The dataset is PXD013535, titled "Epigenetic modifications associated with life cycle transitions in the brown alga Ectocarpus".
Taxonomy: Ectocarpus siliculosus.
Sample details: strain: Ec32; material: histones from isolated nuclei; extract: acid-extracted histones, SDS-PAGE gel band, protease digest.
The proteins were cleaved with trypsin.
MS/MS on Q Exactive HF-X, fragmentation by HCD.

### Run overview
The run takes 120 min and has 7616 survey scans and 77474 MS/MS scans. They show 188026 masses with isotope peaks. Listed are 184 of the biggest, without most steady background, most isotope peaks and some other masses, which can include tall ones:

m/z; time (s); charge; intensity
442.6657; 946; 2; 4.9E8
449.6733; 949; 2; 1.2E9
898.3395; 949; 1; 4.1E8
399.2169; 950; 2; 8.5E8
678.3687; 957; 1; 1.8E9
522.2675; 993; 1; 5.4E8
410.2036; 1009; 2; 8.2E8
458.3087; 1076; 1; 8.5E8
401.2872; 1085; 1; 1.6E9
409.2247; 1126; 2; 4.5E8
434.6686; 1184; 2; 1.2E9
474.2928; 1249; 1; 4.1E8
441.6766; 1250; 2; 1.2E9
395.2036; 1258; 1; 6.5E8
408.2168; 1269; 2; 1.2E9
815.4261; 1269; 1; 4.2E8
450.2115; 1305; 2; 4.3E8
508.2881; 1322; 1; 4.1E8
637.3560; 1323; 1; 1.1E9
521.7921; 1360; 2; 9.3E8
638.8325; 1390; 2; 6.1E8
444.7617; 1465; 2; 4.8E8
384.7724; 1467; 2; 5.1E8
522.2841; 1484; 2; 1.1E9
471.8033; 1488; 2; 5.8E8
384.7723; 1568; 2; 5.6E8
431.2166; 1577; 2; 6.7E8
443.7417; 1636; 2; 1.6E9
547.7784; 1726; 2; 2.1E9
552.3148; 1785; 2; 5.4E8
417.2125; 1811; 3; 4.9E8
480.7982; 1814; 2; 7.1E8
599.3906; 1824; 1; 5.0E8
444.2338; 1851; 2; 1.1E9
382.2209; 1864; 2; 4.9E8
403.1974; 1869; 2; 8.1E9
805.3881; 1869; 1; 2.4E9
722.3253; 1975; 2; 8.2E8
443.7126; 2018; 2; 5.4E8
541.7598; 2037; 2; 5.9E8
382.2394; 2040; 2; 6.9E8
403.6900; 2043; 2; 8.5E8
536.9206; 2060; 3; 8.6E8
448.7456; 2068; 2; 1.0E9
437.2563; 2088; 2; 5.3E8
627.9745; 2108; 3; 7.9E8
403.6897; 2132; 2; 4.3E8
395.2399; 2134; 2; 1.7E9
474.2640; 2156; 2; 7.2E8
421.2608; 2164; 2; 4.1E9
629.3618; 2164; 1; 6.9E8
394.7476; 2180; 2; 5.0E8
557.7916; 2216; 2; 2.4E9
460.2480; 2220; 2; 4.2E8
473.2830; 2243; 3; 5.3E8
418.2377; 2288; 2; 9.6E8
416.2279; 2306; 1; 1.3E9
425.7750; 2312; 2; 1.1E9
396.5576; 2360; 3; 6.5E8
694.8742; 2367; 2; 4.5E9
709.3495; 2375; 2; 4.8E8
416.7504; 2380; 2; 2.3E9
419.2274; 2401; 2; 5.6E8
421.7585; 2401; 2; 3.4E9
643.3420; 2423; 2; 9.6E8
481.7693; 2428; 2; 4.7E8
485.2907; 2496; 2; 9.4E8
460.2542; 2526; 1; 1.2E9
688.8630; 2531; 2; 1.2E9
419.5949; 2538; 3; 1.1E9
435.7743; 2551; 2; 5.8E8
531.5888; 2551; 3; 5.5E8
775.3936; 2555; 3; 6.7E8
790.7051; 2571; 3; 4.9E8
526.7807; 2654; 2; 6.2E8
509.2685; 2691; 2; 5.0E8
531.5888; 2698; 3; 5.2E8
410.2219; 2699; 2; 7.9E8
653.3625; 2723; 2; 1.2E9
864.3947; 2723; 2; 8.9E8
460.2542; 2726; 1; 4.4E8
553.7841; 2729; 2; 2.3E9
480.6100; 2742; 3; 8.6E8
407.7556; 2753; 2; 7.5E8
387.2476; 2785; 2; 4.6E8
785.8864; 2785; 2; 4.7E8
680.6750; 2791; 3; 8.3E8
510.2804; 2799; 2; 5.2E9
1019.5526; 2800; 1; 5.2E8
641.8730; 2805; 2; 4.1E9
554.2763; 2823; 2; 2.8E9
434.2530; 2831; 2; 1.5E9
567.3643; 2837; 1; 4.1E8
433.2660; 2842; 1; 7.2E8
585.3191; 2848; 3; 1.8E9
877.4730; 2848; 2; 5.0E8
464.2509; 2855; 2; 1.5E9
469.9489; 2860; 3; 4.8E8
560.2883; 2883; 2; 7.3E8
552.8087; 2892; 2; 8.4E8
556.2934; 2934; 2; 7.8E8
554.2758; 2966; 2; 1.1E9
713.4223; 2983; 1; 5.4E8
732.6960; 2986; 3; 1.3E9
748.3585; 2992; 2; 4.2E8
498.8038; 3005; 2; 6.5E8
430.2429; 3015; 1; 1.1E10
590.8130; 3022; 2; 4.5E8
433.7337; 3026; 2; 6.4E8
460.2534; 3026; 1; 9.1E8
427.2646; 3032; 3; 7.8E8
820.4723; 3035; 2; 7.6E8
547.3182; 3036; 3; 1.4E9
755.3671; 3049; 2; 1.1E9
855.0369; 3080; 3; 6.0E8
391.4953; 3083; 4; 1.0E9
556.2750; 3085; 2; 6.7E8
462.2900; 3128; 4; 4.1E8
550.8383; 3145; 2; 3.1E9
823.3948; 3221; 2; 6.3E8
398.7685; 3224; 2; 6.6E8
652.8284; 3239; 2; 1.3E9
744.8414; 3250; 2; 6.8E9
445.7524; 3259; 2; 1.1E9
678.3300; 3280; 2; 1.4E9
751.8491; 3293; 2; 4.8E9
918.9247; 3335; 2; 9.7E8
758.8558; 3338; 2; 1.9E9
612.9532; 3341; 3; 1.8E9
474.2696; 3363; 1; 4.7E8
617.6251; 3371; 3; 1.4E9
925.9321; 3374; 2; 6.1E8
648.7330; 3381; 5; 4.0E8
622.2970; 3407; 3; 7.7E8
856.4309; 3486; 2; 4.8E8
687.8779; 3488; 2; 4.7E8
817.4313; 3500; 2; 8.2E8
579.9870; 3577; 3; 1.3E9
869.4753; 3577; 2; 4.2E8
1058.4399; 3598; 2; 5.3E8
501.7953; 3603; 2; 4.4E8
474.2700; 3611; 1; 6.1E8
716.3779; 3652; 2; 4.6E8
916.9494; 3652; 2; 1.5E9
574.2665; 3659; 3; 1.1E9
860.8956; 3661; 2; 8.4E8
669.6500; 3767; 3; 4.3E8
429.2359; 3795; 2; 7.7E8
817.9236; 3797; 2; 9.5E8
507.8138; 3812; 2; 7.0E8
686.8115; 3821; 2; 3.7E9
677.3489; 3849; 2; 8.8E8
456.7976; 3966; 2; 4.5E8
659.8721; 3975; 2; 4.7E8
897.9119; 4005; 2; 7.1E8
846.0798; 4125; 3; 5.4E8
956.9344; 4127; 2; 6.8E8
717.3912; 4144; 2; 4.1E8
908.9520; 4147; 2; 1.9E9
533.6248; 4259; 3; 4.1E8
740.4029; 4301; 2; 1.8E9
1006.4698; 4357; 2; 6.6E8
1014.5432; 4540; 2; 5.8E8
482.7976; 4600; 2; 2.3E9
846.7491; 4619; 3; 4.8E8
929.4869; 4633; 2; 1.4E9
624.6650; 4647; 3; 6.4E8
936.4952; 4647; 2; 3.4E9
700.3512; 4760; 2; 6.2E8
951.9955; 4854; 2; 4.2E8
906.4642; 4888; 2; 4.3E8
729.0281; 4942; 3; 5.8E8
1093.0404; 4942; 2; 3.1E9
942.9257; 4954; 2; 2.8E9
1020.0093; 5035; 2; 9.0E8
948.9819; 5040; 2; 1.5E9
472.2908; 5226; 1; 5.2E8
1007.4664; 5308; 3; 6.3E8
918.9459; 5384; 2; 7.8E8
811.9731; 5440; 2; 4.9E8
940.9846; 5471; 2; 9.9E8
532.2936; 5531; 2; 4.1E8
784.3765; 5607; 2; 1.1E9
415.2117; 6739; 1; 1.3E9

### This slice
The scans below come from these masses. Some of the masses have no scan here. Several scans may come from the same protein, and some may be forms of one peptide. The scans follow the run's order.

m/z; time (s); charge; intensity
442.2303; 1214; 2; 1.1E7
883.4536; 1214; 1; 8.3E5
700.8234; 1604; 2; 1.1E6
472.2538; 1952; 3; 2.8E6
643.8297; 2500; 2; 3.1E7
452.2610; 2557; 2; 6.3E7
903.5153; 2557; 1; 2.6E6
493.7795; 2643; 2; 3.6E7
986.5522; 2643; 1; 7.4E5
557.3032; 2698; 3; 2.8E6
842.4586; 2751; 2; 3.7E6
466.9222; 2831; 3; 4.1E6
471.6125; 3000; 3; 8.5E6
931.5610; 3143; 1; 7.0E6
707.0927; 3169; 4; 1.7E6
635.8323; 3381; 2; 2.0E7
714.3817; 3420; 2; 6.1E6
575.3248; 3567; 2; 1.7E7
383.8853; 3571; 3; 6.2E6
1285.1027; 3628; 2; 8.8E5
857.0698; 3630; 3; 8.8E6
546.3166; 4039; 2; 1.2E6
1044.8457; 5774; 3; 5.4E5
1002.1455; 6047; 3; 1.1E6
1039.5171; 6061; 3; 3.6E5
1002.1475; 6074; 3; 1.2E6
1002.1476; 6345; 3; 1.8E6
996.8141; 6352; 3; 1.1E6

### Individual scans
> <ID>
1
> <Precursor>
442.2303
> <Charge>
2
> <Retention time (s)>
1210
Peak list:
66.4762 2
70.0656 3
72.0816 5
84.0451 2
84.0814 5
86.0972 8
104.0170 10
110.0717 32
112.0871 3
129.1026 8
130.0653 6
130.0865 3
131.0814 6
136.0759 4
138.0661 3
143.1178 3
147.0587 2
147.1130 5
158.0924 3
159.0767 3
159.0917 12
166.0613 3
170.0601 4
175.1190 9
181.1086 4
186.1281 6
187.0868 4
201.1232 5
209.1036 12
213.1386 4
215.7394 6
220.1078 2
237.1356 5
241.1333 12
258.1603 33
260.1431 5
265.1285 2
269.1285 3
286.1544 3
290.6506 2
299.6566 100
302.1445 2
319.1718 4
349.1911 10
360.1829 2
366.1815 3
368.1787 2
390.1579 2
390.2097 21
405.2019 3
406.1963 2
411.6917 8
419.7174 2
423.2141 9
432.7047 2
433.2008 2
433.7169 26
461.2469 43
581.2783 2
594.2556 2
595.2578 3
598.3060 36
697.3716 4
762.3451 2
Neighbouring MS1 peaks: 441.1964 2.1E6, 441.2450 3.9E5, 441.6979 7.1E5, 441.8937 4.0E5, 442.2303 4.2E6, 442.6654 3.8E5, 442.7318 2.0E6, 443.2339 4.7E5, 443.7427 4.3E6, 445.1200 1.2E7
Fragment annotation:
imm V 72.0816
imm H 110.0717
imm R-NH3 112.0871
int(AS-CO) 131.0814
y1-NH3 158.0924
int(AS) 159.0767
imm W 159.0917
y1 175.1190
int(HA-CO) 181.1086
int(HA) 209.1036
int(VH) 237.1356
a2 258.1603
b2 286.1544
y6-H2O++ 290.6506
y6++ 299.6566
y3-NH3 302.1445
y3 319.1718
y7++ 349.1911
y4 390.2097
b3-H2O 405.2019
b3 423.2141
precursor-NH3++ 433.7169
y5 461.2469
y6-NH3 581.2783
y6 598.3060
y7 697.3716
What it could be:
  WVHAASGR (0.99)

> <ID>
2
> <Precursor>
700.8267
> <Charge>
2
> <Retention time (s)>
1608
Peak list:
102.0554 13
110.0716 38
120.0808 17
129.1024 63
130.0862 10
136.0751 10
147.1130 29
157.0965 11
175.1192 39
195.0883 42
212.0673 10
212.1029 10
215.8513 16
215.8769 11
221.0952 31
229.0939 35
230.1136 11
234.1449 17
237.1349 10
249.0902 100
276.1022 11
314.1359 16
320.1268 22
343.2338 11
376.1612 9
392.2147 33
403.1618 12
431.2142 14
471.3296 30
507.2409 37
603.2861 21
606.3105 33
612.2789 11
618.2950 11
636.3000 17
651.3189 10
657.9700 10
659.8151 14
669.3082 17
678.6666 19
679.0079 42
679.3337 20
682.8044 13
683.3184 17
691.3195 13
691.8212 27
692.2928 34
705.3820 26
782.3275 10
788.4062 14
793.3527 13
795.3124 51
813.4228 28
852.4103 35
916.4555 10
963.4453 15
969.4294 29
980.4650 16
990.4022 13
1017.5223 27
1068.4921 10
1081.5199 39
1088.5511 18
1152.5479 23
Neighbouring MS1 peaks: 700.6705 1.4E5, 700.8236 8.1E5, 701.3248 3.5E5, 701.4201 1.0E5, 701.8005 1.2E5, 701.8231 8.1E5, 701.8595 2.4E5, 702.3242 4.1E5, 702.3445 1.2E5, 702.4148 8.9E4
Fragment annotation: none made
What it could be: unassigned

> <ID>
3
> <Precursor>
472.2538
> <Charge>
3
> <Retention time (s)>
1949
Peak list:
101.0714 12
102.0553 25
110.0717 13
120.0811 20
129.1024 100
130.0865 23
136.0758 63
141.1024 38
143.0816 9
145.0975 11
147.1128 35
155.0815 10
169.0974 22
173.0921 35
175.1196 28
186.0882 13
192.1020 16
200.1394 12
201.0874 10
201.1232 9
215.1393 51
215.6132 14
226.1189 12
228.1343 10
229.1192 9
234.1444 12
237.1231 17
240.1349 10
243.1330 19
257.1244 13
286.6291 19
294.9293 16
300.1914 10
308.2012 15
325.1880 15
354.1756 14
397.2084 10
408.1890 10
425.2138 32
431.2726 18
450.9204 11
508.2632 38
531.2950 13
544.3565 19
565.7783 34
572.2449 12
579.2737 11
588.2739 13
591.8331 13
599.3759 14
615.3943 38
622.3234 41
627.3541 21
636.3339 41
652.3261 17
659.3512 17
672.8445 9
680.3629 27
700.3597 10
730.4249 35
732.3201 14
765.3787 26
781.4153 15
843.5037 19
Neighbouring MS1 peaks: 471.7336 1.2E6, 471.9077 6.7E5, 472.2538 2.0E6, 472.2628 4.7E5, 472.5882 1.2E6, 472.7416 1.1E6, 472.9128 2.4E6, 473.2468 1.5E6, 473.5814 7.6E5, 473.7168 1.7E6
Fragment annotation:
imm Q 101.0714
y1-H2O 129.1024
y1-NH3 130.0865
a2 141.1024
y1 147.1128
b2 169.0974
b3 226.1189
int(AGQ) 257.1244
y5++ 308.2012
b4 354.1756
b5-NH3 408.1890
b5 425.2138
y3 431.2726
precursor-CH4SO+++ 450.9204
y9++ 531.2950
y4 544.3565
b6 572.2449
y5 615.3943
y12-CH4SO++ 627.3541
y12++ 659.3512
y6 730.4249
y7 843.5037
What it could be:
  PAGQAM(ox)LDALQRK (0.99)

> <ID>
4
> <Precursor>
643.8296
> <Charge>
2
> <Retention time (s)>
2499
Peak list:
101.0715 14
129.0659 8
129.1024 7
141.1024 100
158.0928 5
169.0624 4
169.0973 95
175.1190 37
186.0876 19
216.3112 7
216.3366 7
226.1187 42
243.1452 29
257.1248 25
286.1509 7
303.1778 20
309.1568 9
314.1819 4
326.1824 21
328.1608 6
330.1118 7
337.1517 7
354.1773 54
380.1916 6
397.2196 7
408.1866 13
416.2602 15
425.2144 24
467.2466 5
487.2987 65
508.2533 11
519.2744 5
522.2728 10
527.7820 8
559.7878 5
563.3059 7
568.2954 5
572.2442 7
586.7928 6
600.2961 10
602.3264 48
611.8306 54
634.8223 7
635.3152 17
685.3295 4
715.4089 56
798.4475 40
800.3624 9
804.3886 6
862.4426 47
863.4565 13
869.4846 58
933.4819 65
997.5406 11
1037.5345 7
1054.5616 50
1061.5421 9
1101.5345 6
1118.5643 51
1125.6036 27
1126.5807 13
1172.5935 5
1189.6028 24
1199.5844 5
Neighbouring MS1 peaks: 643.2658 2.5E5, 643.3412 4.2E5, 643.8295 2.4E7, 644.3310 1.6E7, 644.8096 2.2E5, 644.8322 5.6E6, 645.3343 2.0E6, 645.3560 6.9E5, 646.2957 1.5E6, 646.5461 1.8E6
Against scan 3, this peptide measures about 128.09 Da lighter. The peaks in common include that scan's b2, b3, b4, b5 and b6. Moved by the same mass: that scan's y3 to 303.1778 (y2 here), y4 to 416.2602 (y3 here), y5 to 487.2987 (y4 here), y6 to 602.3264 (y5 here), y7 to 715.4089 (y6 here).
Fragment annotation:
imm Q 101.0715
int(AG) 129.0659
a2 141.1024
y1-NH3 158.0928
b2 169.0973
y1 175.1190
int(GQ) 186.0876
b3 226.1187
int(AGQ) 257.1248
y2-NH3 286.1509
y2 303.1778
a4 326.1824
int(AGQA) 328.1608
b4-NH3 337.1517
b4 354.1773
a5 397.2196
b5-NH3 408.1866
y3 416.2602
b5 425.2144
y8++ 467.2466
y4 487.2987
b6-CH4SO 508.2533
y9-H2O++ 522.2728
y10-CH4SO++ 527.7820
y10++ 559.7878
b6 572.2442
y11-NH3++ 586.7928
y5 602.3264
precursor-CH4SO++ 611.8306
precursor-H2O++ 634.8223
precursor-NH3++ 635.3152
b7 685.3295
y6 715.4089
y7-CH4SO 798.4475
b8 800.3624
y7 862.4426
y8-CH4SO 869.4846
y8 933.4819
y9-CH4SO 997.5406
y10-CH4SO 1054.5616
y9 1061.5421
y10-NH3 1101.5345
y10 1118.5643
y11-CH4SO 1125.6036
y11 1189.6028
What it could be:
  PAGQAM(ox)LDALQR (0.99)

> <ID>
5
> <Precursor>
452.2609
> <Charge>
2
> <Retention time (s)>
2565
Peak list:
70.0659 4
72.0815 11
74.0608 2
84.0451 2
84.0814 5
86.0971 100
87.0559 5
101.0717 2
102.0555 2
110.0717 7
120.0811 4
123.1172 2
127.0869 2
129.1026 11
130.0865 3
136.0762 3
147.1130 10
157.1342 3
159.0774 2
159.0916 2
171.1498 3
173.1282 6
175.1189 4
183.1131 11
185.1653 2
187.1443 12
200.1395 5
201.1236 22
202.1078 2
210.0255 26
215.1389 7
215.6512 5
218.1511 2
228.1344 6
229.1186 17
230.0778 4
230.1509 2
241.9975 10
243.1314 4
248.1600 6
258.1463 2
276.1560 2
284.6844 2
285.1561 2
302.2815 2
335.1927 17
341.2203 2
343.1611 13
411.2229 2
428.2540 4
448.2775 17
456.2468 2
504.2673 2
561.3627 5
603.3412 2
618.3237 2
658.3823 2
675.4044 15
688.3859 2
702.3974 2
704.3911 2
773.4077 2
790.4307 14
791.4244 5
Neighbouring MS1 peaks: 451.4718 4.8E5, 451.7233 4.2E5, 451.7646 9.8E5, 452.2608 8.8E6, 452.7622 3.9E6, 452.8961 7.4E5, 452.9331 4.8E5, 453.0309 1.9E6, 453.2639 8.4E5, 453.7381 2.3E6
Fragment annotation:
imm T 74.0608
imm K-NH3 84.0814
imm L/I 86.0971
imm N 87.0559
y1-H2O 129.1026
y1-NH3 130.0865
y1 147.1130
int(NI-CO) 200.1395
a2 201.1236
int(NI) 228.1344
b2 229.1186
int(DN) 230.0778
y2-H2O 230.1509
y2 248.1600
y3 335.1927
int(NIL) 341.2203
b3 343.1611
a4 428.2540
y4 448.2775
b4 456.2468
y5 561.3627
y6-NH3 658.3823
y6 675.4044
y7-NH3 773.4077
y7 790.4307
What it could be:
  LDNILSTK (0.99)

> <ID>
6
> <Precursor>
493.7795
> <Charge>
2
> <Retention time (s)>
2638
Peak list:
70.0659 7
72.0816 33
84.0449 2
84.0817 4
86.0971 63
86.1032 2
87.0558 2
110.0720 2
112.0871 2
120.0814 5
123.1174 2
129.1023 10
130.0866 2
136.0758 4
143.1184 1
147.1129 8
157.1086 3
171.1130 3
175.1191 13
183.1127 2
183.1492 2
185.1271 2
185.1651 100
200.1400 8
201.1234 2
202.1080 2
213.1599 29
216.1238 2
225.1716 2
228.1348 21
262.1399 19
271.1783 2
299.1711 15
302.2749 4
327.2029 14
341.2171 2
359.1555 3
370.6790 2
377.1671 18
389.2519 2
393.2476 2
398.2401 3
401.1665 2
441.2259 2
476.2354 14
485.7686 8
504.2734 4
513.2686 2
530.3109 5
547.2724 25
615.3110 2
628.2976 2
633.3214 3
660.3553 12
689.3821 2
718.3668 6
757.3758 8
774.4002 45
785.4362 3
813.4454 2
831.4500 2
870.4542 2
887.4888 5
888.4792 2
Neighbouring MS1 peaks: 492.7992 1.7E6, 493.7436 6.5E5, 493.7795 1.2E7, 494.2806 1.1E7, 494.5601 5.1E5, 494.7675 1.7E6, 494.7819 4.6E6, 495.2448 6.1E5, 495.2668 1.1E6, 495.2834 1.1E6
Fragment annotation:
imm V 72.0816
imm K-NH3 84.0817
imm L/I 86.0971
imm N 87.0558
y1-H2O 129.1023
y1-NH3 130.0866
int(AV-CO) 143.1184
y1 147.1129
int(AV) 171.1130
int(LA) 185.1271
a2 185.1651
int(IN-CO) 200.1400
b2 213.1599
int(IN) 228.1348
y2 262.1399
int(NLA) 299.1711
b3 327.2029
int(INL) 341.2171
y3-H2O 359.1555
y3 377.1671
int(NLAV) 398.2401
int(AVDD) 401.1665
y4 476.2354
y5 547.2724
y6 660.3553
y7-NH3 757.3758
y7 774.4002
y8-NH3 870.4542
y8 887.4888
What it could be:
  VINLAVDDK (0.99)

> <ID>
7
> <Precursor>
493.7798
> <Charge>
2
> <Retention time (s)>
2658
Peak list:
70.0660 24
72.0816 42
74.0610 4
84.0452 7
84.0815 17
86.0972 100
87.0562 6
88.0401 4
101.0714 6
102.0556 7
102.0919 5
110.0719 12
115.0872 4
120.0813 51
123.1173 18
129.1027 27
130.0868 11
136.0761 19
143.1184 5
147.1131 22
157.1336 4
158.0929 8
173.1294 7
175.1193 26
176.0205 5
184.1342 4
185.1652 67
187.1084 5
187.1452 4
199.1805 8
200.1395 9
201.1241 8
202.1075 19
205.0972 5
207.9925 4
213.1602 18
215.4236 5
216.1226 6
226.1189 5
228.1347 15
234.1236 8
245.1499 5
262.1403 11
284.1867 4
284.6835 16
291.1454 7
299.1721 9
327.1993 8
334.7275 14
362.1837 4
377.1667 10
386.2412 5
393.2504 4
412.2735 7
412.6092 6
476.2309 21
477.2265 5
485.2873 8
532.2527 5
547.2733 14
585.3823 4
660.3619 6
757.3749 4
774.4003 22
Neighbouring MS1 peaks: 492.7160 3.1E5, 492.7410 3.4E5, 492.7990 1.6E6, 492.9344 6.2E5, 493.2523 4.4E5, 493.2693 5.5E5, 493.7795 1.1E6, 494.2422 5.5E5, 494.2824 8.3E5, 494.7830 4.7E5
The same precursor as scan 6 and at about the same time. Shared peaks include scan 6's b3, y1, y2, y3, y4, y5, y6 and y7.
Fragment annotation:
imm V 72.0816
imm K-NH3 84.0815
imm L/I 86.0972
imm N 87.0562
imm D 88.0401
y1-H2O 129.1027
y1-NH3 130.0868
y1 147.1131
a2 185.1652
int(IN-CO) 200.1395
b2 213.1602
int(IN) 228.1347
y2 262.1403
int(NLA) 299.1721
b3 327.1993
y3 377.1667
y4 476.2309
y5 547.2733
y6 660.3619
y7-NH3 757.3749
y7 774.4003
What it could be:
  VINLAVDDK (0.99)

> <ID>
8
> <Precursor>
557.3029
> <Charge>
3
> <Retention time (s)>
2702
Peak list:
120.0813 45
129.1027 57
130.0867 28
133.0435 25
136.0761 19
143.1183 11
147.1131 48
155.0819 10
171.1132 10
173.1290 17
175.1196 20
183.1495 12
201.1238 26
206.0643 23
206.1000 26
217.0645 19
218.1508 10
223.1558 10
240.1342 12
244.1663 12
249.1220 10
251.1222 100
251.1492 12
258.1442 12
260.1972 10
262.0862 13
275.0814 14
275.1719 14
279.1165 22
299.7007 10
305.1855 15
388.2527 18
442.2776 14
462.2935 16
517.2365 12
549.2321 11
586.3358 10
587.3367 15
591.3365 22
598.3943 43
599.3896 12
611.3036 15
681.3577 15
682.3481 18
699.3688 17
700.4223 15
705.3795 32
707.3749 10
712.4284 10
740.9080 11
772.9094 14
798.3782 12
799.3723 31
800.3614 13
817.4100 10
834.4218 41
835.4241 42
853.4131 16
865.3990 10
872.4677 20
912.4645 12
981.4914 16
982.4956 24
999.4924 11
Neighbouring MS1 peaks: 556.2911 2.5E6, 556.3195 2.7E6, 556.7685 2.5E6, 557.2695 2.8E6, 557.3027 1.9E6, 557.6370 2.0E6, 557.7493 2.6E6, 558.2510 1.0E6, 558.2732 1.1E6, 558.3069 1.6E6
Fragment annotation:
y1-H2O 129.1027
y1-NH3 130.0867
imm C(cam) 133.0435
y1 147.1131
b2-NH3 240.1342
y2-NH3 258.1442
y2 275.1719
y5++ 299.7007
y3 388.2527
y5 598.3943
b5-NH3 611.3036
b6-H2O 681.3577
b6-NH3 682.3481
b6 699.3688
y12++ 707.3749
y7 872.4677
What it could be:
  QKELEAVC(cam)NPIIQK (0.99)

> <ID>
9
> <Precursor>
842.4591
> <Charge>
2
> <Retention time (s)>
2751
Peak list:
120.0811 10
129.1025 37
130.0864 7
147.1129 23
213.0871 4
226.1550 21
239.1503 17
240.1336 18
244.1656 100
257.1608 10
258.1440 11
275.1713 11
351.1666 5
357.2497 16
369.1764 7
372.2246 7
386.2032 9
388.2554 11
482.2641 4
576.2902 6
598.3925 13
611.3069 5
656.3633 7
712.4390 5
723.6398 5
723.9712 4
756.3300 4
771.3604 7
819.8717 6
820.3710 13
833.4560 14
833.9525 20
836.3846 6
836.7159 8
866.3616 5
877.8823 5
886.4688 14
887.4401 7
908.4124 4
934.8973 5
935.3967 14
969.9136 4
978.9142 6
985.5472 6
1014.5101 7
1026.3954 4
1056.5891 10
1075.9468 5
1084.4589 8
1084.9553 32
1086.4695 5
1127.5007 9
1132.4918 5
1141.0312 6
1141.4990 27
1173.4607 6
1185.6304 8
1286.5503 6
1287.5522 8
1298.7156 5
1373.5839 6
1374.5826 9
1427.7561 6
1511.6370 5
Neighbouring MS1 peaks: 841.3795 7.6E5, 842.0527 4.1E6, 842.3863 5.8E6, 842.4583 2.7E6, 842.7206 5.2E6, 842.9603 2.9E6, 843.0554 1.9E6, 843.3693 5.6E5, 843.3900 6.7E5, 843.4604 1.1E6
Compared with scan 8, the neutral mass is about 14.02 Da heavier. Recurring here: that scan's y1, y2, y3 and y5.
Fragment annotation:
y1-H2O 129.1025
y1-NH3 130.0864
y1 147.1129
b2-H2O 239.1503
b2-NH3 240.1336
b2 257.1608
y2-NH3 258.1440
y2 275.1713
b3-NH3 369.1764
b3 386.2032
y3 388.2554
b4-NH3 482.2641
y5 598.3925
b5-NH3 611.3069
y6 712.4390
precursor-H2O++ 833.4560
precursor-NH3++ 833.9525
y8 985.5472
y9 1056.5891
y10 1185.6304
y11 1298.7156
y12 1427.7561
What it could be:
  QKELEAVC(pam)NPIIQK (0.75)

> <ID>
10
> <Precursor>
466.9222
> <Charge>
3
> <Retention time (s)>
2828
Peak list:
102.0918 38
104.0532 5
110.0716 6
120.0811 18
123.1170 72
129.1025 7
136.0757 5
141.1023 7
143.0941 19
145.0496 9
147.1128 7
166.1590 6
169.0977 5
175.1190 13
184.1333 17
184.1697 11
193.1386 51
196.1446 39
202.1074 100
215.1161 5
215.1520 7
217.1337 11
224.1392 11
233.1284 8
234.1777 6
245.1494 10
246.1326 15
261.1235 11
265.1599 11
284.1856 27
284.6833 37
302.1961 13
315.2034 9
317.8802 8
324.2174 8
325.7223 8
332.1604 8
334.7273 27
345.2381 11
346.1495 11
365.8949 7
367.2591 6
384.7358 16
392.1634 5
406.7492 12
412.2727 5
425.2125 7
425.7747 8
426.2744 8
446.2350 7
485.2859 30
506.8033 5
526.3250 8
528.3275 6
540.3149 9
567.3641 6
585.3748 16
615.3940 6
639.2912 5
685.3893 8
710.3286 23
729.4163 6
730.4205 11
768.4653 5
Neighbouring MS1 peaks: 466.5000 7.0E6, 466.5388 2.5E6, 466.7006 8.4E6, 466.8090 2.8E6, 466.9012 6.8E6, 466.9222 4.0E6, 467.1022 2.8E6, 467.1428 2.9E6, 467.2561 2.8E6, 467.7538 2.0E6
Compared with scan 3, the neutral mass is about 15.99 Da lighter. Shared peaks include that scan's b2, b5, y1, y5 and y6.
Fragment annotation:
imm M 104.0532
y1-H2O 129.1025
a2 141.1023
y1 147.1128
b2 169.0977
b5 425.2125
y5 615.3940
y6 730.4205
What it could be:
  PAGQAMLDALQRK (0.90)

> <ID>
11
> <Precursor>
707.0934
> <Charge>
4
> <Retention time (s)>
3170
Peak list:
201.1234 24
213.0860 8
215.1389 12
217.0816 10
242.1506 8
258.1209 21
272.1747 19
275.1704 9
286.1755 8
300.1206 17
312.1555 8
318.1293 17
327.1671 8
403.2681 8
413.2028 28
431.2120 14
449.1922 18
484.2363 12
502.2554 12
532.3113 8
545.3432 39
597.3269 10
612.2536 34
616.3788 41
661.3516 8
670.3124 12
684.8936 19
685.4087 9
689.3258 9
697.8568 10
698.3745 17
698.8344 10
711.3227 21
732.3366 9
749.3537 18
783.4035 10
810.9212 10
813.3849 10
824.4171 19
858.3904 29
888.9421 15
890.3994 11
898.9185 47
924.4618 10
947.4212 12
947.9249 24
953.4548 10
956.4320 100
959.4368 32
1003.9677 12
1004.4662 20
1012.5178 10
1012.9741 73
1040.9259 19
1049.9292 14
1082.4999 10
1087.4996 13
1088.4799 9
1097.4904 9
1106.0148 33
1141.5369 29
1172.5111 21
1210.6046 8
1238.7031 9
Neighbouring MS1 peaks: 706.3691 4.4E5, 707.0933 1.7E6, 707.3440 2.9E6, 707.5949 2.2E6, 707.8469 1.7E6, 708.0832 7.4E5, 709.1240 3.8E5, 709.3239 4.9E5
Fragment annotation:
b2 201.1234
int(TI) 215.1389
int(SE) 217.0816
y2 275.1704
int(TIA) 286.1755
int(SET-H2O) 300.1206
b3-H2O 312.1555
int(SET) 318.1293
y3 403.2681
b4-H2O 413.2028
b4 431.2120
y4 532.3113
b6-H2O 597.3269
y5 661.3516
y10++ 670.3124
y12++ 749.3537
b7-H2O 783.4035
y13++ 813.3849
y6 824.4171
y15-NH3++ 890.3994
y15++ 898.9185
y16-H2O++ 947.4212
y16-NH3++ 947.9249
y7 953.4548
y16++ 956.4320
y17-H2O++ 1003.9677
y17-NH3++ 1004.4662
y17++ 1012.9741
y8 1082.4999
y18-NH3++ 1097.4904
y18++ 1106.0148
y19++ 1141.5369
y9 1210.6046
What it could be:
  ISETIAWLDGNQSAEKEEYEEKQK (0.99)

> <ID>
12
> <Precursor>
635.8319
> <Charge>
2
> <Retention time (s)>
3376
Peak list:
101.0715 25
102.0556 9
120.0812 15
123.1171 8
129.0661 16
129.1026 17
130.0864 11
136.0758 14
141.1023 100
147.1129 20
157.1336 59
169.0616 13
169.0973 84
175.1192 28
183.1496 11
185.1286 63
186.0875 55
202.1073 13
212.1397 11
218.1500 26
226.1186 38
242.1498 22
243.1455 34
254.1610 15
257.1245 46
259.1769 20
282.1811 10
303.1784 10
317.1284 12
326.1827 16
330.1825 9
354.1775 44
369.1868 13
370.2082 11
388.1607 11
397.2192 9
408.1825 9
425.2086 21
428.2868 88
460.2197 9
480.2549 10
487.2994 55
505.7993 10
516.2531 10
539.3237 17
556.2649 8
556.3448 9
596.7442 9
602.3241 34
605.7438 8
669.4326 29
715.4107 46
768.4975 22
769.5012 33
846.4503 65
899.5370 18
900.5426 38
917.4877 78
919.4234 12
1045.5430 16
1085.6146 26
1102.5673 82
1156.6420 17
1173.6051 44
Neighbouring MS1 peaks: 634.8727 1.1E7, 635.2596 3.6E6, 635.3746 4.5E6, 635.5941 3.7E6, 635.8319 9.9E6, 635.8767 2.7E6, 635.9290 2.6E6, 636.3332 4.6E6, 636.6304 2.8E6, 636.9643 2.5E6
Against scan 4, this peptide measures about 16.00 Da lighter. Shared peaks include that scan's b2, b3, b4, y1, y2, y4, y5 and y6. Shifted by that mass: scan 4's y7 to 846.4503, y8 to 917.4877, y9 to 1045.5430, y10 to 1102.5673, y11 to 1173.6051.
Fragment annotation:
imm Q 101.0715
int(AG) 129.0661
a2 141.1023
b2 169.0973
y1 175.1192
int(GQ) 186.0875
b3 226.1186
int(AGQ) 257.1245
y2 303.1784
a4 326.1827
b4 354.1775
y4 487.2994
y5 602.3241
y6 715.4107
y7 846.4503
y8 917.4877
y9 1045.5430
y10 1102.5673
y11 1173.6051
What it could be:
  PAGQAMLDALQR (0.99)
Apparently also in the isolation window: IAGQMVLQPIAK [z=2] - y1 147.1129, b2 185.1286, y2 218.1500, b3 242.1498, b4 370.2082, y4 428.2868, y5 556.3448, y6 669.4326, y7 768.4975, y8 899.5370

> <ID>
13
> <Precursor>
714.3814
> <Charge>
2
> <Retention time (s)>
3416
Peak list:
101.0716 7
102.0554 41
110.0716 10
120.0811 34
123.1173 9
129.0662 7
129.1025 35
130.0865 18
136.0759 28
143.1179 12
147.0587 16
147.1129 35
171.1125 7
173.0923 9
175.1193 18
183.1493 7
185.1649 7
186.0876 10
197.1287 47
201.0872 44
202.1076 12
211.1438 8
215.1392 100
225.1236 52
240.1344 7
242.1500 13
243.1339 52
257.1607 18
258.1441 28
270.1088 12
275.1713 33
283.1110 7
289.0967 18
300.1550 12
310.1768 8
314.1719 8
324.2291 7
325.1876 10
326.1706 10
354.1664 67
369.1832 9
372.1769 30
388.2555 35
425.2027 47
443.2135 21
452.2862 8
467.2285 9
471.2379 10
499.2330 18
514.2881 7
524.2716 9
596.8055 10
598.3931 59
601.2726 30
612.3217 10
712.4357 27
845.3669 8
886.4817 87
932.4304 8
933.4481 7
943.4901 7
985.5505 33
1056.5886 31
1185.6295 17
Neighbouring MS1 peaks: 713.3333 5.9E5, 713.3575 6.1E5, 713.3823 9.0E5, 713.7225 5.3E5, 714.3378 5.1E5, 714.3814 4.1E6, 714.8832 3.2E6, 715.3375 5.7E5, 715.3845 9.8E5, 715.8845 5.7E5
Against scan 8, this peptide measures about 242.14 Da lighter. Recurring here: scan 8's y1, y2, y3 and y5.
Fragment annotation:
imm Q 101.0716
a1 102.0554
y1-H2O 129.1025
y1-NH3 130.0865
int(AV-CO) 143.1179
y1 147.1129
int(AV) 171.1125
int(EA-CO) 173.0923
int(PI-CO) 183.1493
int(EA) 201.0872
int(PI) 211.1438
a2 215.1392
b2-H2O 225.1236
int(IQ) 242.1500
b2 243.1339
y2-H2O 257.1607
y2-NH3 258.1441
y2 275.1713
int(C(pam)N) 289.0967
int(EAV) 300.1550
int(LEA) 314.1719
int(PII) 324.2291
int(NPI) 325.1876
b3-H2O 354.1664
b3 372.1769
y3 388.2555
b4-H2O 425.2027
b4 443.2135
int(PIIQ) 452.2862
int(C(pam)NPI) 499.2330
b5-H2O 524.2716
y5 598.3931
y6 712.4357
y7 886.4817
y8 985.5505
y9 1056.5886
y10 1185.6295
What it could be:
  ELEAVC(pam)NPIIQK (0.90)

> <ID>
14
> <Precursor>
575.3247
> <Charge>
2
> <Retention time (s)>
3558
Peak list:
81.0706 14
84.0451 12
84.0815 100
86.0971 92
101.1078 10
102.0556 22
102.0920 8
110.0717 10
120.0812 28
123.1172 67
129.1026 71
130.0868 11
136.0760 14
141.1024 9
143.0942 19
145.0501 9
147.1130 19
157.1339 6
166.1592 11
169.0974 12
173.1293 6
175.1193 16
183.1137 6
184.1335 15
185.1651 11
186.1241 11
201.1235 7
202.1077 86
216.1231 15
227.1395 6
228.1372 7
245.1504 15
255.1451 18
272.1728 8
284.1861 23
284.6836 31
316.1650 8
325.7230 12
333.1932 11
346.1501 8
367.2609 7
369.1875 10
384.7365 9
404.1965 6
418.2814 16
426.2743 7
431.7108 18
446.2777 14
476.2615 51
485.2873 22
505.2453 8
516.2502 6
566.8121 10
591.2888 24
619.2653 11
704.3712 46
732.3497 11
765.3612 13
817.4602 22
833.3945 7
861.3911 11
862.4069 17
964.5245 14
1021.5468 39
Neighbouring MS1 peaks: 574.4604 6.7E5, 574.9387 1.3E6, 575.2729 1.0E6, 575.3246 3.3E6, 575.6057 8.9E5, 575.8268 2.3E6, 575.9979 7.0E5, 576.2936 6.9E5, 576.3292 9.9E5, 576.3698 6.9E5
Fragment annotation:
imm K-NH3 84.0815
imm L/I 86.0971
a1 101.1078
imm F 120.0812
b2-NH3 169.0974
y1 175.1193
b2 186.1241
y2-NH3 255.1451
y2 272.1728
b3-NH3 316.1650
b3 333.1932
a4 418.2814
b4 446.2777
y4 476.2615
precursor-NH3++ 566.8121
y5 591.2888
y6 704.3712
y7 817.4602
y8 964.5245
y9 1021.5468
What it could be:
  KGFILDGFPR (0.99)

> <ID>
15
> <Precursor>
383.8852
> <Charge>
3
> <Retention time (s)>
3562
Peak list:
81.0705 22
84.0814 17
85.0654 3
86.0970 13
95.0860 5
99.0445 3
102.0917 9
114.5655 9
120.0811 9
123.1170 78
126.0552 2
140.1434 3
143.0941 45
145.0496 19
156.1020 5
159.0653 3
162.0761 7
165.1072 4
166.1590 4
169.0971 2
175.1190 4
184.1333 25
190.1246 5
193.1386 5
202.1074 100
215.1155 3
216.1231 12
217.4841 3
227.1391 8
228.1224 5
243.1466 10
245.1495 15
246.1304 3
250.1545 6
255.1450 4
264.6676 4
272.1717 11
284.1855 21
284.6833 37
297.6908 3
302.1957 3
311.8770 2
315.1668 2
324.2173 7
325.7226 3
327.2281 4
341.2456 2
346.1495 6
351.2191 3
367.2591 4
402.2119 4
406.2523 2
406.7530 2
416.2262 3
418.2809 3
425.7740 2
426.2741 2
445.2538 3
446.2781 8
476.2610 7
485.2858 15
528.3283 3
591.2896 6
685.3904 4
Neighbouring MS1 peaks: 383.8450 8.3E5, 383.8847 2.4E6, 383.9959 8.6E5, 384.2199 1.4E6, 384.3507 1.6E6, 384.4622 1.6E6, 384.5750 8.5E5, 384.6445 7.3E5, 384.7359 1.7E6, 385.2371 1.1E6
The same neutral mass as scan 14, at another charge and at about the same time. Shared peaks include scan 14's b4, y1, y2, y4 and y5.
Fragment annotation:
imm K-NH3 84.0814
imm L/I 86.0970
imm F 120.0811
b2-NH3 169.0971
y1 175.1190
y2-NH3 255.1450
y2 272.1717
y3-NH3 402.2119
a4 418.2809
b4 446.2781
y4 476.2610
y5 591.2896
What it could be:
  KGFILDGFPR (0.90)

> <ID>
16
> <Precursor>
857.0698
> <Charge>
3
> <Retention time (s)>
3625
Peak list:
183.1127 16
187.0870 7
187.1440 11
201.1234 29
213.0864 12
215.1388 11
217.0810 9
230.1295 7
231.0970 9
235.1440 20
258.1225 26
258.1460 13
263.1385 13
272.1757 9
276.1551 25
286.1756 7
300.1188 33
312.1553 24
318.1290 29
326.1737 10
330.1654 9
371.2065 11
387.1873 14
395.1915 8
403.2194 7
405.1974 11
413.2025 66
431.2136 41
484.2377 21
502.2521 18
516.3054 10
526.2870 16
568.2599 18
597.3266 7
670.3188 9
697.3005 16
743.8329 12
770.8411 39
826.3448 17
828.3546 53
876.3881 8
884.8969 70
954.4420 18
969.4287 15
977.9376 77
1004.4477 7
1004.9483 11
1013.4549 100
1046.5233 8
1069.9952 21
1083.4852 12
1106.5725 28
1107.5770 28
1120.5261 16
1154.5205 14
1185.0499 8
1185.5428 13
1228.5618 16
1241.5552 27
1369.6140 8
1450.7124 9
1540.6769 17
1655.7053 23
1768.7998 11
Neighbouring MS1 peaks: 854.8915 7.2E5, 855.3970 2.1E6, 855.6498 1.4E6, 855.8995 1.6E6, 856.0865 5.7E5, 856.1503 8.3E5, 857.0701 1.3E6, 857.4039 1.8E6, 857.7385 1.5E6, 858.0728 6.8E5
Against scan 11, this peptide measures about 256.16 Da lighter. Shared peaks include that scan's b2 and b4. Shifted by that mass: scan 11's y4 to 276.1551 (y2 here), y5 to 405.1974 (y3 here), y6 to 568.2599 (y4 here), y7 to 697.3005 (y5 here), y8 to 826.3448 (y6 here).
Fragment annotation:
b2-H2O 183.1127
int(TI-CO) 187.1440
b2 201.1234
int(ET-H2O) 213.0864
int(TI) 215.1388
int(SE) 217.0810
int(AW-CO) 230.1295
int(ET) 231.0970
int(AW) 258.1225
y2-H2O 258.1460
y2 276.1551
int(TIA) 286.1756
int(SET-H2O) 300.1188
b3-H2O 312.1553
int(SET) 318.1290
b3 330.1654
int(IAW) 371.2065
y3-H2O 387.1873
a4 403.2194
y3 405.1974
b4-H2O 413.2025
b4 431.2136
b5-H2O 526.2870
y4 568.2599
b6-H2O 597.3266
y5 697.3005
y13++ 770.8411
y6 826.3448
y14++ 828.3546
y15-NH3++ 876.3881
y15++ 884.8969
y7 954.4420
y16-NH3++ 969.4287
y16++ 977.9376
y17-H2O++ 1004.4477
y17-NH3++ 1004.9483
y17++ 1013.4549
y18++ 1069.9952
y8 1083.4852
y19++ 1120.5261
y9 1154.5205
y20++ 1185.0499
y20++ isotope 1185.5428
y21++ 1228.5618
y10 1241.5552
y11 1369.6140
y13 1540.6769
y14 1655.7053
y15 1768.7998
What it could be:
  ISETIAWLDGNQSAEKEEYEEK (0.99)

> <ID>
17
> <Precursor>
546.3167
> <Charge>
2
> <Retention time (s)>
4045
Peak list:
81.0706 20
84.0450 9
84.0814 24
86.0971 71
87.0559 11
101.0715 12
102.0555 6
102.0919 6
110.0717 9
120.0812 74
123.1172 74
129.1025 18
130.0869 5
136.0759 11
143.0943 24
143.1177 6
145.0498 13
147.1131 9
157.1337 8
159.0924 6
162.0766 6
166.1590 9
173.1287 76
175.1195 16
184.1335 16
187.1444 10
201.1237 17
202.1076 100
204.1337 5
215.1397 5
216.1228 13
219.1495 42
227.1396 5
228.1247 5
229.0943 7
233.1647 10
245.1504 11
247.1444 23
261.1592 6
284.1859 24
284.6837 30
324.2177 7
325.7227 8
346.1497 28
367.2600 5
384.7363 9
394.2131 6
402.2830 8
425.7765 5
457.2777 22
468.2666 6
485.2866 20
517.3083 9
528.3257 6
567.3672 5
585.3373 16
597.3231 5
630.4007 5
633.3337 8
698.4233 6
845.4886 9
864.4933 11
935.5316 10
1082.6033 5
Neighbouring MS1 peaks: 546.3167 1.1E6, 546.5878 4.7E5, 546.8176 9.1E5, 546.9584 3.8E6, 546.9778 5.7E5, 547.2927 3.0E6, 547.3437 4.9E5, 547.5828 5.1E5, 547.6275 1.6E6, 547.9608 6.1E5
Fragment annotation:
imm K-NH3 84.0814
imm L/I 86.0971
imm F 120.0812
y1-H2O 129.1025
y1-NH3 130.0869
y1 147.1131
y2 204.1337
a2 219.1495
b2 247.1444
b3 394.2131
y5 457.2777
y7 585.3373
y8 698.4233
y9 845.4886
What it could be:
  FVFLGAPGVGK (0.90)
Apparently also in the isolation window: SLNNQFASFIDKVR [z=3] - y1 175.1195, b2 201.1237, y3 402.2830, y4 517.3083, y7 864.4933, y8 935.5316, y9 1082.6033

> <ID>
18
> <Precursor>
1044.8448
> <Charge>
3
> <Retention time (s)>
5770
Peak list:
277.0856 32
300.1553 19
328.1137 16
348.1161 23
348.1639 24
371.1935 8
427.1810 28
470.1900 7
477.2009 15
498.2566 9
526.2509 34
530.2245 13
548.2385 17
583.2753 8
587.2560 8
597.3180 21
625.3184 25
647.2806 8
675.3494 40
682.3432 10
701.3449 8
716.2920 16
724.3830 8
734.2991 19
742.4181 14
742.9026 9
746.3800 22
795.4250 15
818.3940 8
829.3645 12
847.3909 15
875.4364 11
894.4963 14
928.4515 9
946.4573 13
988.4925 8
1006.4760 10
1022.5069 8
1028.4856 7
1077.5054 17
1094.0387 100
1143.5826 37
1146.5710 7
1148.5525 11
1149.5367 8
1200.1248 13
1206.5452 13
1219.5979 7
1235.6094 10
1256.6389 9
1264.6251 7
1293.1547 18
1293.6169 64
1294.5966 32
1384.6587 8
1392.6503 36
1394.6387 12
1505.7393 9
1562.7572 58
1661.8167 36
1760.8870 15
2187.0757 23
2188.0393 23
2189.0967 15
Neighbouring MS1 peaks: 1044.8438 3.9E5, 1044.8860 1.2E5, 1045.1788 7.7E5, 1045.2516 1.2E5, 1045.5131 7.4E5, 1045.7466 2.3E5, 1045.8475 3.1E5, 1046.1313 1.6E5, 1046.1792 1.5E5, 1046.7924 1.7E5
Fragment annotation:
int(M(ox)E) 277.0856
int(GEL) 300.1553
int(PDD) 328.1137
b3 348.1639
int(AGEL) 371.1935
int(VPDD) 427.1810
b4 477.2009
int(PDDVV) 526.2509
b5-H2O 530.2245
b5 548.2385
b6-H2O 587.2560
int(PDDVVV) 625.3184
y5 675.3494
b7-H2O 716.2920
b7 734.2991
y6 746.3800
b8-H2O 829.3645
b8 847.3909
y7 875.4364
b9-H2O 928.4515
b9 946.4573
y8 1006.4760
y9 1077.5054
y20++ 1094.0387
y21++ 1143.5826
y22++ 1200.1248
y10 1206.5452
y23++ 1264.6251
y24++ 1293.1547
y26-NH3++ 1384.6587
y12 1392.6503
y13 1505.7393
y14 1562.7572
y15 1661.8167
y16 1760.8870
y20 2187.0757
What it could be:
  SIM(ox)EAGELVPDDVVVGIVSEAMEAPEC(cam)K(me)K (0.55)
  SIM(ox)EAGELVPDDVVVGIVSEAMEAPE(me)C(cam)KK (0.25)
  SIM(ox)EAGELVPDDVVVGIVSEAMEAPEC(cam)KK(me) (0.05)

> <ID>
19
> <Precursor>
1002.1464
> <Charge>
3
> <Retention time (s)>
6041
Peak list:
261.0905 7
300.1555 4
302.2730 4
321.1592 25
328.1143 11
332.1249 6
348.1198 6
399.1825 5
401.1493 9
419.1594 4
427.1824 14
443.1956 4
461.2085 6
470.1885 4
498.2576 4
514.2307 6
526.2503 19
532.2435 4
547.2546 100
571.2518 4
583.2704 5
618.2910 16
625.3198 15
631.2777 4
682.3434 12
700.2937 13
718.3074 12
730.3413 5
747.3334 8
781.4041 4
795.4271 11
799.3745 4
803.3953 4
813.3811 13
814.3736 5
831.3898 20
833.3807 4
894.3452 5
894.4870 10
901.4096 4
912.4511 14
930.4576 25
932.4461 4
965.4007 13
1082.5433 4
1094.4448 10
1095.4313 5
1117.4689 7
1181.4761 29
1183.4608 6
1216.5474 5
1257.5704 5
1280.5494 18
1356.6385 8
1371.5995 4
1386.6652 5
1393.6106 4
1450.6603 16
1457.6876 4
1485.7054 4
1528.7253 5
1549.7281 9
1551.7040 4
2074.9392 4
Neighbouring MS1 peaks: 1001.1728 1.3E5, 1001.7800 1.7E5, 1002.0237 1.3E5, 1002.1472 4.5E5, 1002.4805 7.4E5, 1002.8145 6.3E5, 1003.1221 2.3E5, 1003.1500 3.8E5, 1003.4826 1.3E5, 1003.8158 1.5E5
Fragment annotation:
int(ME) 261.0905
int(GEL) 300.1555
y2 321.1592
int(PDD) 328.1143
int(MEA) 332.1249
int(EAM(ox)) 348.1198
int(PEC(pam)) 401.1493
int(AM(ox)EA) 419.1594
int(VPDD) 427.1824
b4-H2O 443.1956
b4 461.2085
b5-H2O 514.2307
int(PDDVV) 526.2503
b5 532.2435
y4 547.2546
b6-H2O 571.2518
y5 618.2910
int(PDDVVV) 625.3198
b7-H2O 700.2937
b7 718.3074
y6 747.3334
a8 803.3953
b8-H2O 813.3811
b8 831.3898
y8-CH4SO 901.4096
b9-H2O 912.4511
b9 930.4576
y8 965.4007
y9 1094.4448
y10 1181.4761
y11-CH4SO 1216.5474
b12 1257.5704
y11 1280.5494
b13 1356.6385
y13-CH4SO 1386.6652
y12 1393.6106
y13 1450.6603
y14 1549.7281
y19 2074.9392
What it could be:
  SIMEAGELVPDDVVVGIVSEAM(ox)EAPEC(pam)K (0.75)

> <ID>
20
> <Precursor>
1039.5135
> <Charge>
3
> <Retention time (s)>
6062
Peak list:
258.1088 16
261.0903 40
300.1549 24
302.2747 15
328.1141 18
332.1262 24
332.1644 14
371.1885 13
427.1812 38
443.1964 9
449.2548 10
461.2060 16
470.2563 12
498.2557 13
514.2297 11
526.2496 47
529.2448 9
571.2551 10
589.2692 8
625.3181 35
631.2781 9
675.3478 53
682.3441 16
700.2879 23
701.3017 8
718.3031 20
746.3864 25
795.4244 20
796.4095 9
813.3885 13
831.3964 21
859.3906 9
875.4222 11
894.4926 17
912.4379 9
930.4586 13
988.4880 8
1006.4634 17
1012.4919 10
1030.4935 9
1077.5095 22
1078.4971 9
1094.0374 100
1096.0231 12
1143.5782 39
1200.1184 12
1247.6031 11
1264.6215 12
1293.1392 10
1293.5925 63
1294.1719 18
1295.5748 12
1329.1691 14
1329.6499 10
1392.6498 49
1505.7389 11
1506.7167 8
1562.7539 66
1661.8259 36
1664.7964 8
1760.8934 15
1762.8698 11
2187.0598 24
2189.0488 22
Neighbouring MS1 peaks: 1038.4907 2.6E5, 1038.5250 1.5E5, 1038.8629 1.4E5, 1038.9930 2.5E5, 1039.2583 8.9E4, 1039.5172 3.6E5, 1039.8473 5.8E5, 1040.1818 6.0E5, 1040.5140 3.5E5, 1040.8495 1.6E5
Fragment annotation:
int(EAG) 258.1088
int(ME) 261.0903
int(GEL) 300.1549
int(PDD) 328.1141
int(MEA) 332.1262
b3 332.1644
int(VPDD) 427.1812
b4-H2O 443.1964
y3 449.2548
b4 461.2060
b5-H2O 514.2297
int(PDDVV) 526.2496
int(PEC(cam)K(me)) 529.2448
b6-H2O 571.2551
b6 589.2692
int(PDDVVV) 625.3181
y5 675.3478
b7-H2O 700.2879
b7 718.3031
y6 746.3864
b8-H2O 813.3885
b8 831.3964
y7 875.4222
b9-H2O 912.4379
b9 930.4586
y8 1006.4634
y9 1077.5095
y20++ 1094.0374
y21++ 1143.5782
y22++ 1200.1184
y23++ 1264.6215
y24++ 1293.1392
y11 1293.5925
y12 1392.6498
y13 1505.7389
y28-NH3++ 1506.7167
y14 1562.7539
y15 1661.8259
y16 1760.8934
y20 2187.0598
What it could be:
  SIMEAGELVPDDVVVGIVSEAMEAPEC(cam)K(me)K (0.80)
  SIMEAGELVPDDVVVGIVSEAMEAPEC(cam)KK(me) (0.10)

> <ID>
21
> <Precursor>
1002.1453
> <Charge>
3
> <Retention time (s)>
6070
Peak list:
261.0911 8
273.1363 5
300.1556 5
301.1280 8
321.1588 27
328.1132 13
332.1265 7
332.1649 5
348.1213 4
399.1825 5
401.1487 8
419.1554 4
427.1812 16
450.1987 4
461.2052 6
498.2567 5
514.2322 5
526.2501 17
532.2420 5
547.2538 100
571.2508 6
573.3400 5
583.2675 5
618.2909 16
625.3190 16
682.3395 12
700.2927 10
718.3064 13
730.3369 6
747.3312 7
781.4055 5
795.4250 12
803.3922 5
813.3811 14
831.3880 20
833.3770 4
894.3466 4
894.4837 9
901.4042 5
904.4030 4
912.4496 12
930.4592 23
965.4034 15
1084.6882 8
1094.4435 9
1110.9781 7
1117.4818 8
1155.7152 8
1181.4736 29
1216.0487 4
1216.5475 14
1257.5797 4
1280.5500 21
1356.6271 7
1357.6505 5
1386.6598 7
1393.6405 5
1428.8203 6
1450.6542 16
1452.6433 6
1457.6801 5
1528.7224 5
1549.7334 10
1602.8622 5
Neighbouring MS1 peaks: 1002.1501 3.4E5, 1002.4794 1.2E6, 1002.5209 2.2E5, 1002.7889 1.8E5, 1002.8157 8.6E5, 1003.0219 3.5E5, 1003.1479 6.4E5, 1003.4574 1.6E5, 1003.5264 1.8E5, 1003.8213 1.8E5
Fragment annotation:
int(ME) 261.0911
int(GEL) 300.1556
y2 321.1588
int(PDD) 328.1132
int(MEA) 332.1265
b3 332.1649
int(EAM(ox)) 348.1213
int(PEC(pam)) 401.1487
int(AM(ox)EA) 419.1554
int(VPDD) 427.1812
y3 450.1987
b4 461.2052
b5-H2O 514.2322
int(PDDVV) 526.2501
b5 532.2420
y4 547.2538
b6-H2O 571.2508
y5 618.2909
int(PDDVVV) 625.3190
b7-H2O 700.2927
b7 718.3064
y6 747.3312
a8 803.3922
b8-H2O 813.3811
b8 831.3880
y8-CH4SO 901.4042
b9-H2O 912.4496
b9 930.4592
y8 965.4034
y9 1094.4435
y10-CH4SO 1117.4818
y10 1181.4736
y11-CH4SO 1216.5475
b12 1257.5797
y11 1280.5500
b13 1356.6271
y13-CH4SO 1386.6598
y12 1393.6405
y13 1450.6542
y14 1549.7334
What it could be:
  SIMEAGELVPDDVVVGIVSEAM(ox)EAPEC(pam)K (0.75)

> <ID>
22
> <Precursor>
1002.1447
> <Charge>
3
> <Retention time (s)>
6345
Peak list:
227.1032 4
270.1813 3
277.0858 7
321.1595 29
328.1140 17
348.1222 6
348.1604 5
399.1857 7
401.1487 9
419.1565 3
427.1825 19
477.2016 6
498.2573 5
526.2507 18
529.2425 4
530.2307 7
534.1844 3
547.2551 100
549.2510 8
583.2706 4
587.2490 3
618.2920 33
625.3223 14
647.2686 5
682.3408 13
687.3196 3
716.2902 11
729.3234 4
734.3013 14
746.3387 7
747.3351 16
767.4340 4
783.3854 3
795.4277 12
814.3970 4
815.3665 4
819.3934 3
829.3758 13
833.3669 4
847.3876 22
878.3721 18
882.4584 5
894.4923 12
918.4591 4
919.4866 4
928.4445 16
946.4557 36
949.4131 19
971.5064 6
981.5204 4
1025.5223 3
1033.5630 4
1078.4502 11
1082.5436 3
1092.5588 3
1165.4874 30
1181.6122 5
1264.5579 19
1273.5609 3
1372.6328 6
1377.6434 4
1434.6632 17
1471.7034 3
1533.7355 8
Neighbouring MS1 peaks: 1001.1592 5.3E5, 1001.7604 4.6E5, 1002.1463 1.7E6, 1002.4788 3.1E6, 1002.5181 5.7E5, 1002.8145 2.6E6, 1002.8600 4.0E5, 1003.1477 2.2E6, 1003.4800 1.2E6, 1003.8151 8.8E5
Fragment annotation:
int(PE) 227.1032
int(VGI) 270.1813
int(M(ox)E) 277.0858
y2 321.1595
int(PDD) 328.1140
int(M(ox)EA) 348.1222
b3 348.1604
int(PEC(pam)) 401.1487
int(SEAM) 419.1565
int(VPDD) 427.1825
b4 477.2016
int(PDDVV) 526.2507
y4-H2O 529.2425
b5-H2O 530.2307
y4 547.2551
b6-H2O 587.2490
y5 618.2920
int(PDDVVV) 625.3223
b7-H2O 716.2902
y6-H2O 729.3234
b7 734.3013
y6 747.3351
b8-CH4SO 783.3854
a8 819.3934
b8-H2O 829.3758
b8 847.3876
y7 878.3721
b9-CH4SO 882.4584
a9 918.4591
b9-H2O 928.4445
b9 946.4557
y8 949.4131
y9 1078.4502
y10 1165.4874
y11 1264.5579
b12 1273.5609
b13 1372.6328
y12 1377.6434
y13 1434.6632
b14 1471.7034
y14 1533.7355
What it could be:
  SIM(ox)EAGELVPDDVVVGIVSEAMEAPEC(pam)K (0.75)

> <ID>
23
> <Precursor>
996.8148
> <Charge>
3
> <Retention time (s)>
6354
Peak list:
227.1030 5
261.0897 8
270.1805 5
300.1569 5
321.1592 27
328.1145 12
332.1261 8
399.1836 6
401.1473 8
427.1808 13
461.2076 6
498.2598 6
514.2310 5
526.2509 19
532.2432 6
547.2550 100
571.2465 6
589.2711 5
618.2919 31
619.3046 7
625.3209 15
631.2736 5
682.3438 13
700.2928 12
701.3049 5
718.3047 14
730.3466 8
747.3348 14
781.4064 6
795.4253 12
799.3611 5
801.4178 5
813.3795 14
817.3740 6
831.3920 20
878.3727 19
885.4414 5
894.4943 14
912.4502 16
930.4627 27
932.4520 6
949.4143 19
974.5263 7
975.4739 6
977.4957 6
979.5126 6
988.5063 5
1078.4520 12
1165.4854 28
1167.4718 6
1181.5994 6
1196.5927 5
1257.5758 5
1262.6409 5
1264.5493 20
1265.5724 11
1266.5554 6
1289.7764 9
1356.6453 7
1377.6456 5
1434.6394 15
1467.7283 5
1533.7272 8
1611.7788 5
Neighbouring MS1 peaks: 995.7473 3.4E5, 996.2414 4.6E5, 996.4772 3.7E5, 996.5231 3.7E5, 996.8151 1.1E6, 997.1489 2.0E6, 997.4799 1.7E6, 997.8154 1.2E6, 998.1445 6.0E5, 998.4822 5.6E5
Fragment annotation:
int(PE) 227.1030
int(ME) 261.0897
int(VGI) 270.1805
int(GEL) 300.1569
y2 321.1592
int(PDD) 328.1145
int(MEA) 332.1261
int(PEC(pam)) 401.1473
int(VPDD) 427.1808
b4 461.2076
b5-H2O 514.2310
int(PDDVV) 526.2509
b5 532.2432
y4 547.2550
b6-H2O 571.2465
b6 589.2711
y5 618.2919
int(PDDVVV) 625.3209
b7-H2O 700.2928
b7 718.3047
y6 747.3348
b8-H2O 813.3795
b8 831.3920
y7 878.3727
b9-H2O 912.4502
b9 930.4627
y8 949.4143
y9 1078.4520
y10 1165.4854
b12 1257.5758
y11 1264.5493
b13 1356.6453
y12 1377.6456
y13 1434.6394
y14 1533.7272
b16 1611.7788
What it could be:
  SIMEAGELVPDDVVVGIVSEAMEAPEC(pam)K (0.75)

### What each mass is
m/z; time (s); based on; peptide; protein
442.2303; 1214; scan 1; WVHAASGR; adenylate
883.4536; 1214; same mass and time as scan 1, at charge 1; WVHAASGR; adenylate
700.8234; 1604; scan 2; unknown; -
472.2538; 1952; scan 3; PAGQAM(ox)LDALQRK; adenylate
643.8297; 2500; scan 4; PAGQAM(ox)LDALQR; adenylate
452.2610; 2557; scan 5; LDNILSTK; adenylate
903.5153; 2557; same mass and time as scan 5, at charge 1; LDNILSTK; adenylate
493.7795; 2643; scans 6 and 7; VINLAVDDK; adenylate
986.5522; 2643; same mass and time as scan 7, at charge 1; VINLAVDDK; adenylate
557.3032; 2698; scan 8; QKELEAVC(cam)NPIIQK; HSP
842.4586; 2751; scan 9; QKELEAVC(pam)NPIIQK (uncertain); HSP, if the peptide is right
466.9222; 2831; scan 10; PAGQAMLDALQRK; adenylate
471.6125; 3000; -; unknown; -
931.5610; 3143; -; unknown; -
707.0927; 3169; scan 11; ISETIAWLDGNQSAEKEEYEEKQK; HSP
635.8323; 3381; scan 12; PAGQAMLDALQR; adenylate
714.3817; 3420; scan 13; ELEAVC(pam)NPIIQK; HSP
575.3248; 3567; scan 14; KGFILDGFPR; adenylate
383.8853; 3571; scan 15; KGFILDGFPR; adenylate
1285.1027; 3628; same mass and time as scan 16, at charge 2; ISETIAWLDGNQSAEKEEYEEK; HSP
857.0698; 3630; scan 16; ISETIAWLDGNQSAEKEEYEEK; HSP
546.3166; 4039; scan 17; FVFLGAPGVGK; a variant or close relative of adenylate
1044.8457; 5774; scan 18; SIM(ox)EAGELVPDDVVVGIVSEAMEAPEC(cam)K(me)K (site uncertain); adenylate
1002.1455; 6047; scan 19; SIMEAGELVPDDVVVGIVSEAM(ox)EAPEC(pam)K (uncertain); adenylate, if the peptide is right
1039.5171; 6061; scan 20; SIMEAGELVPDDVVVGIVSEAMEAPEC(cam)K(me)K (site uncertain); adenylate
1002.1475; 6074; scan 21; SIMEAGELVPDDVVVGIVSEAM(ox)EAPEC(pam)K (uncertain); adenylate, if the peptide is right
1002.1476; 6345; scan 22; SIM(ox)EAGELVPDDVVVGIVSEAMEAPEC(pam)K (uncertain); adenylate, if the peptide is right
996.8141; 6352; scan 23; SIMEAGELVPDDVVVGIVSEAMEAPEC(pam)K (uncertain); adenylate, if the peptide is right

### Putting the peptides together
- Scans 1, 3, 4, 5, 6, 7, 10, 12, 14, 15, 17, 18 and 20: 8 peptides of Adenylate kinase (adenylate, D7FV44) or of its close relatives. Scans 19, 21, 22 and 23 may belong here too.
- Scans 8, 11, 13 and 16: 4 peptides of Molecular chaperones HSP70/HSC70, HSP70 superfamily (HSP, D7FK90). These scans cover residues 577-612 of its 658 residues. Scan 9 may belong here too.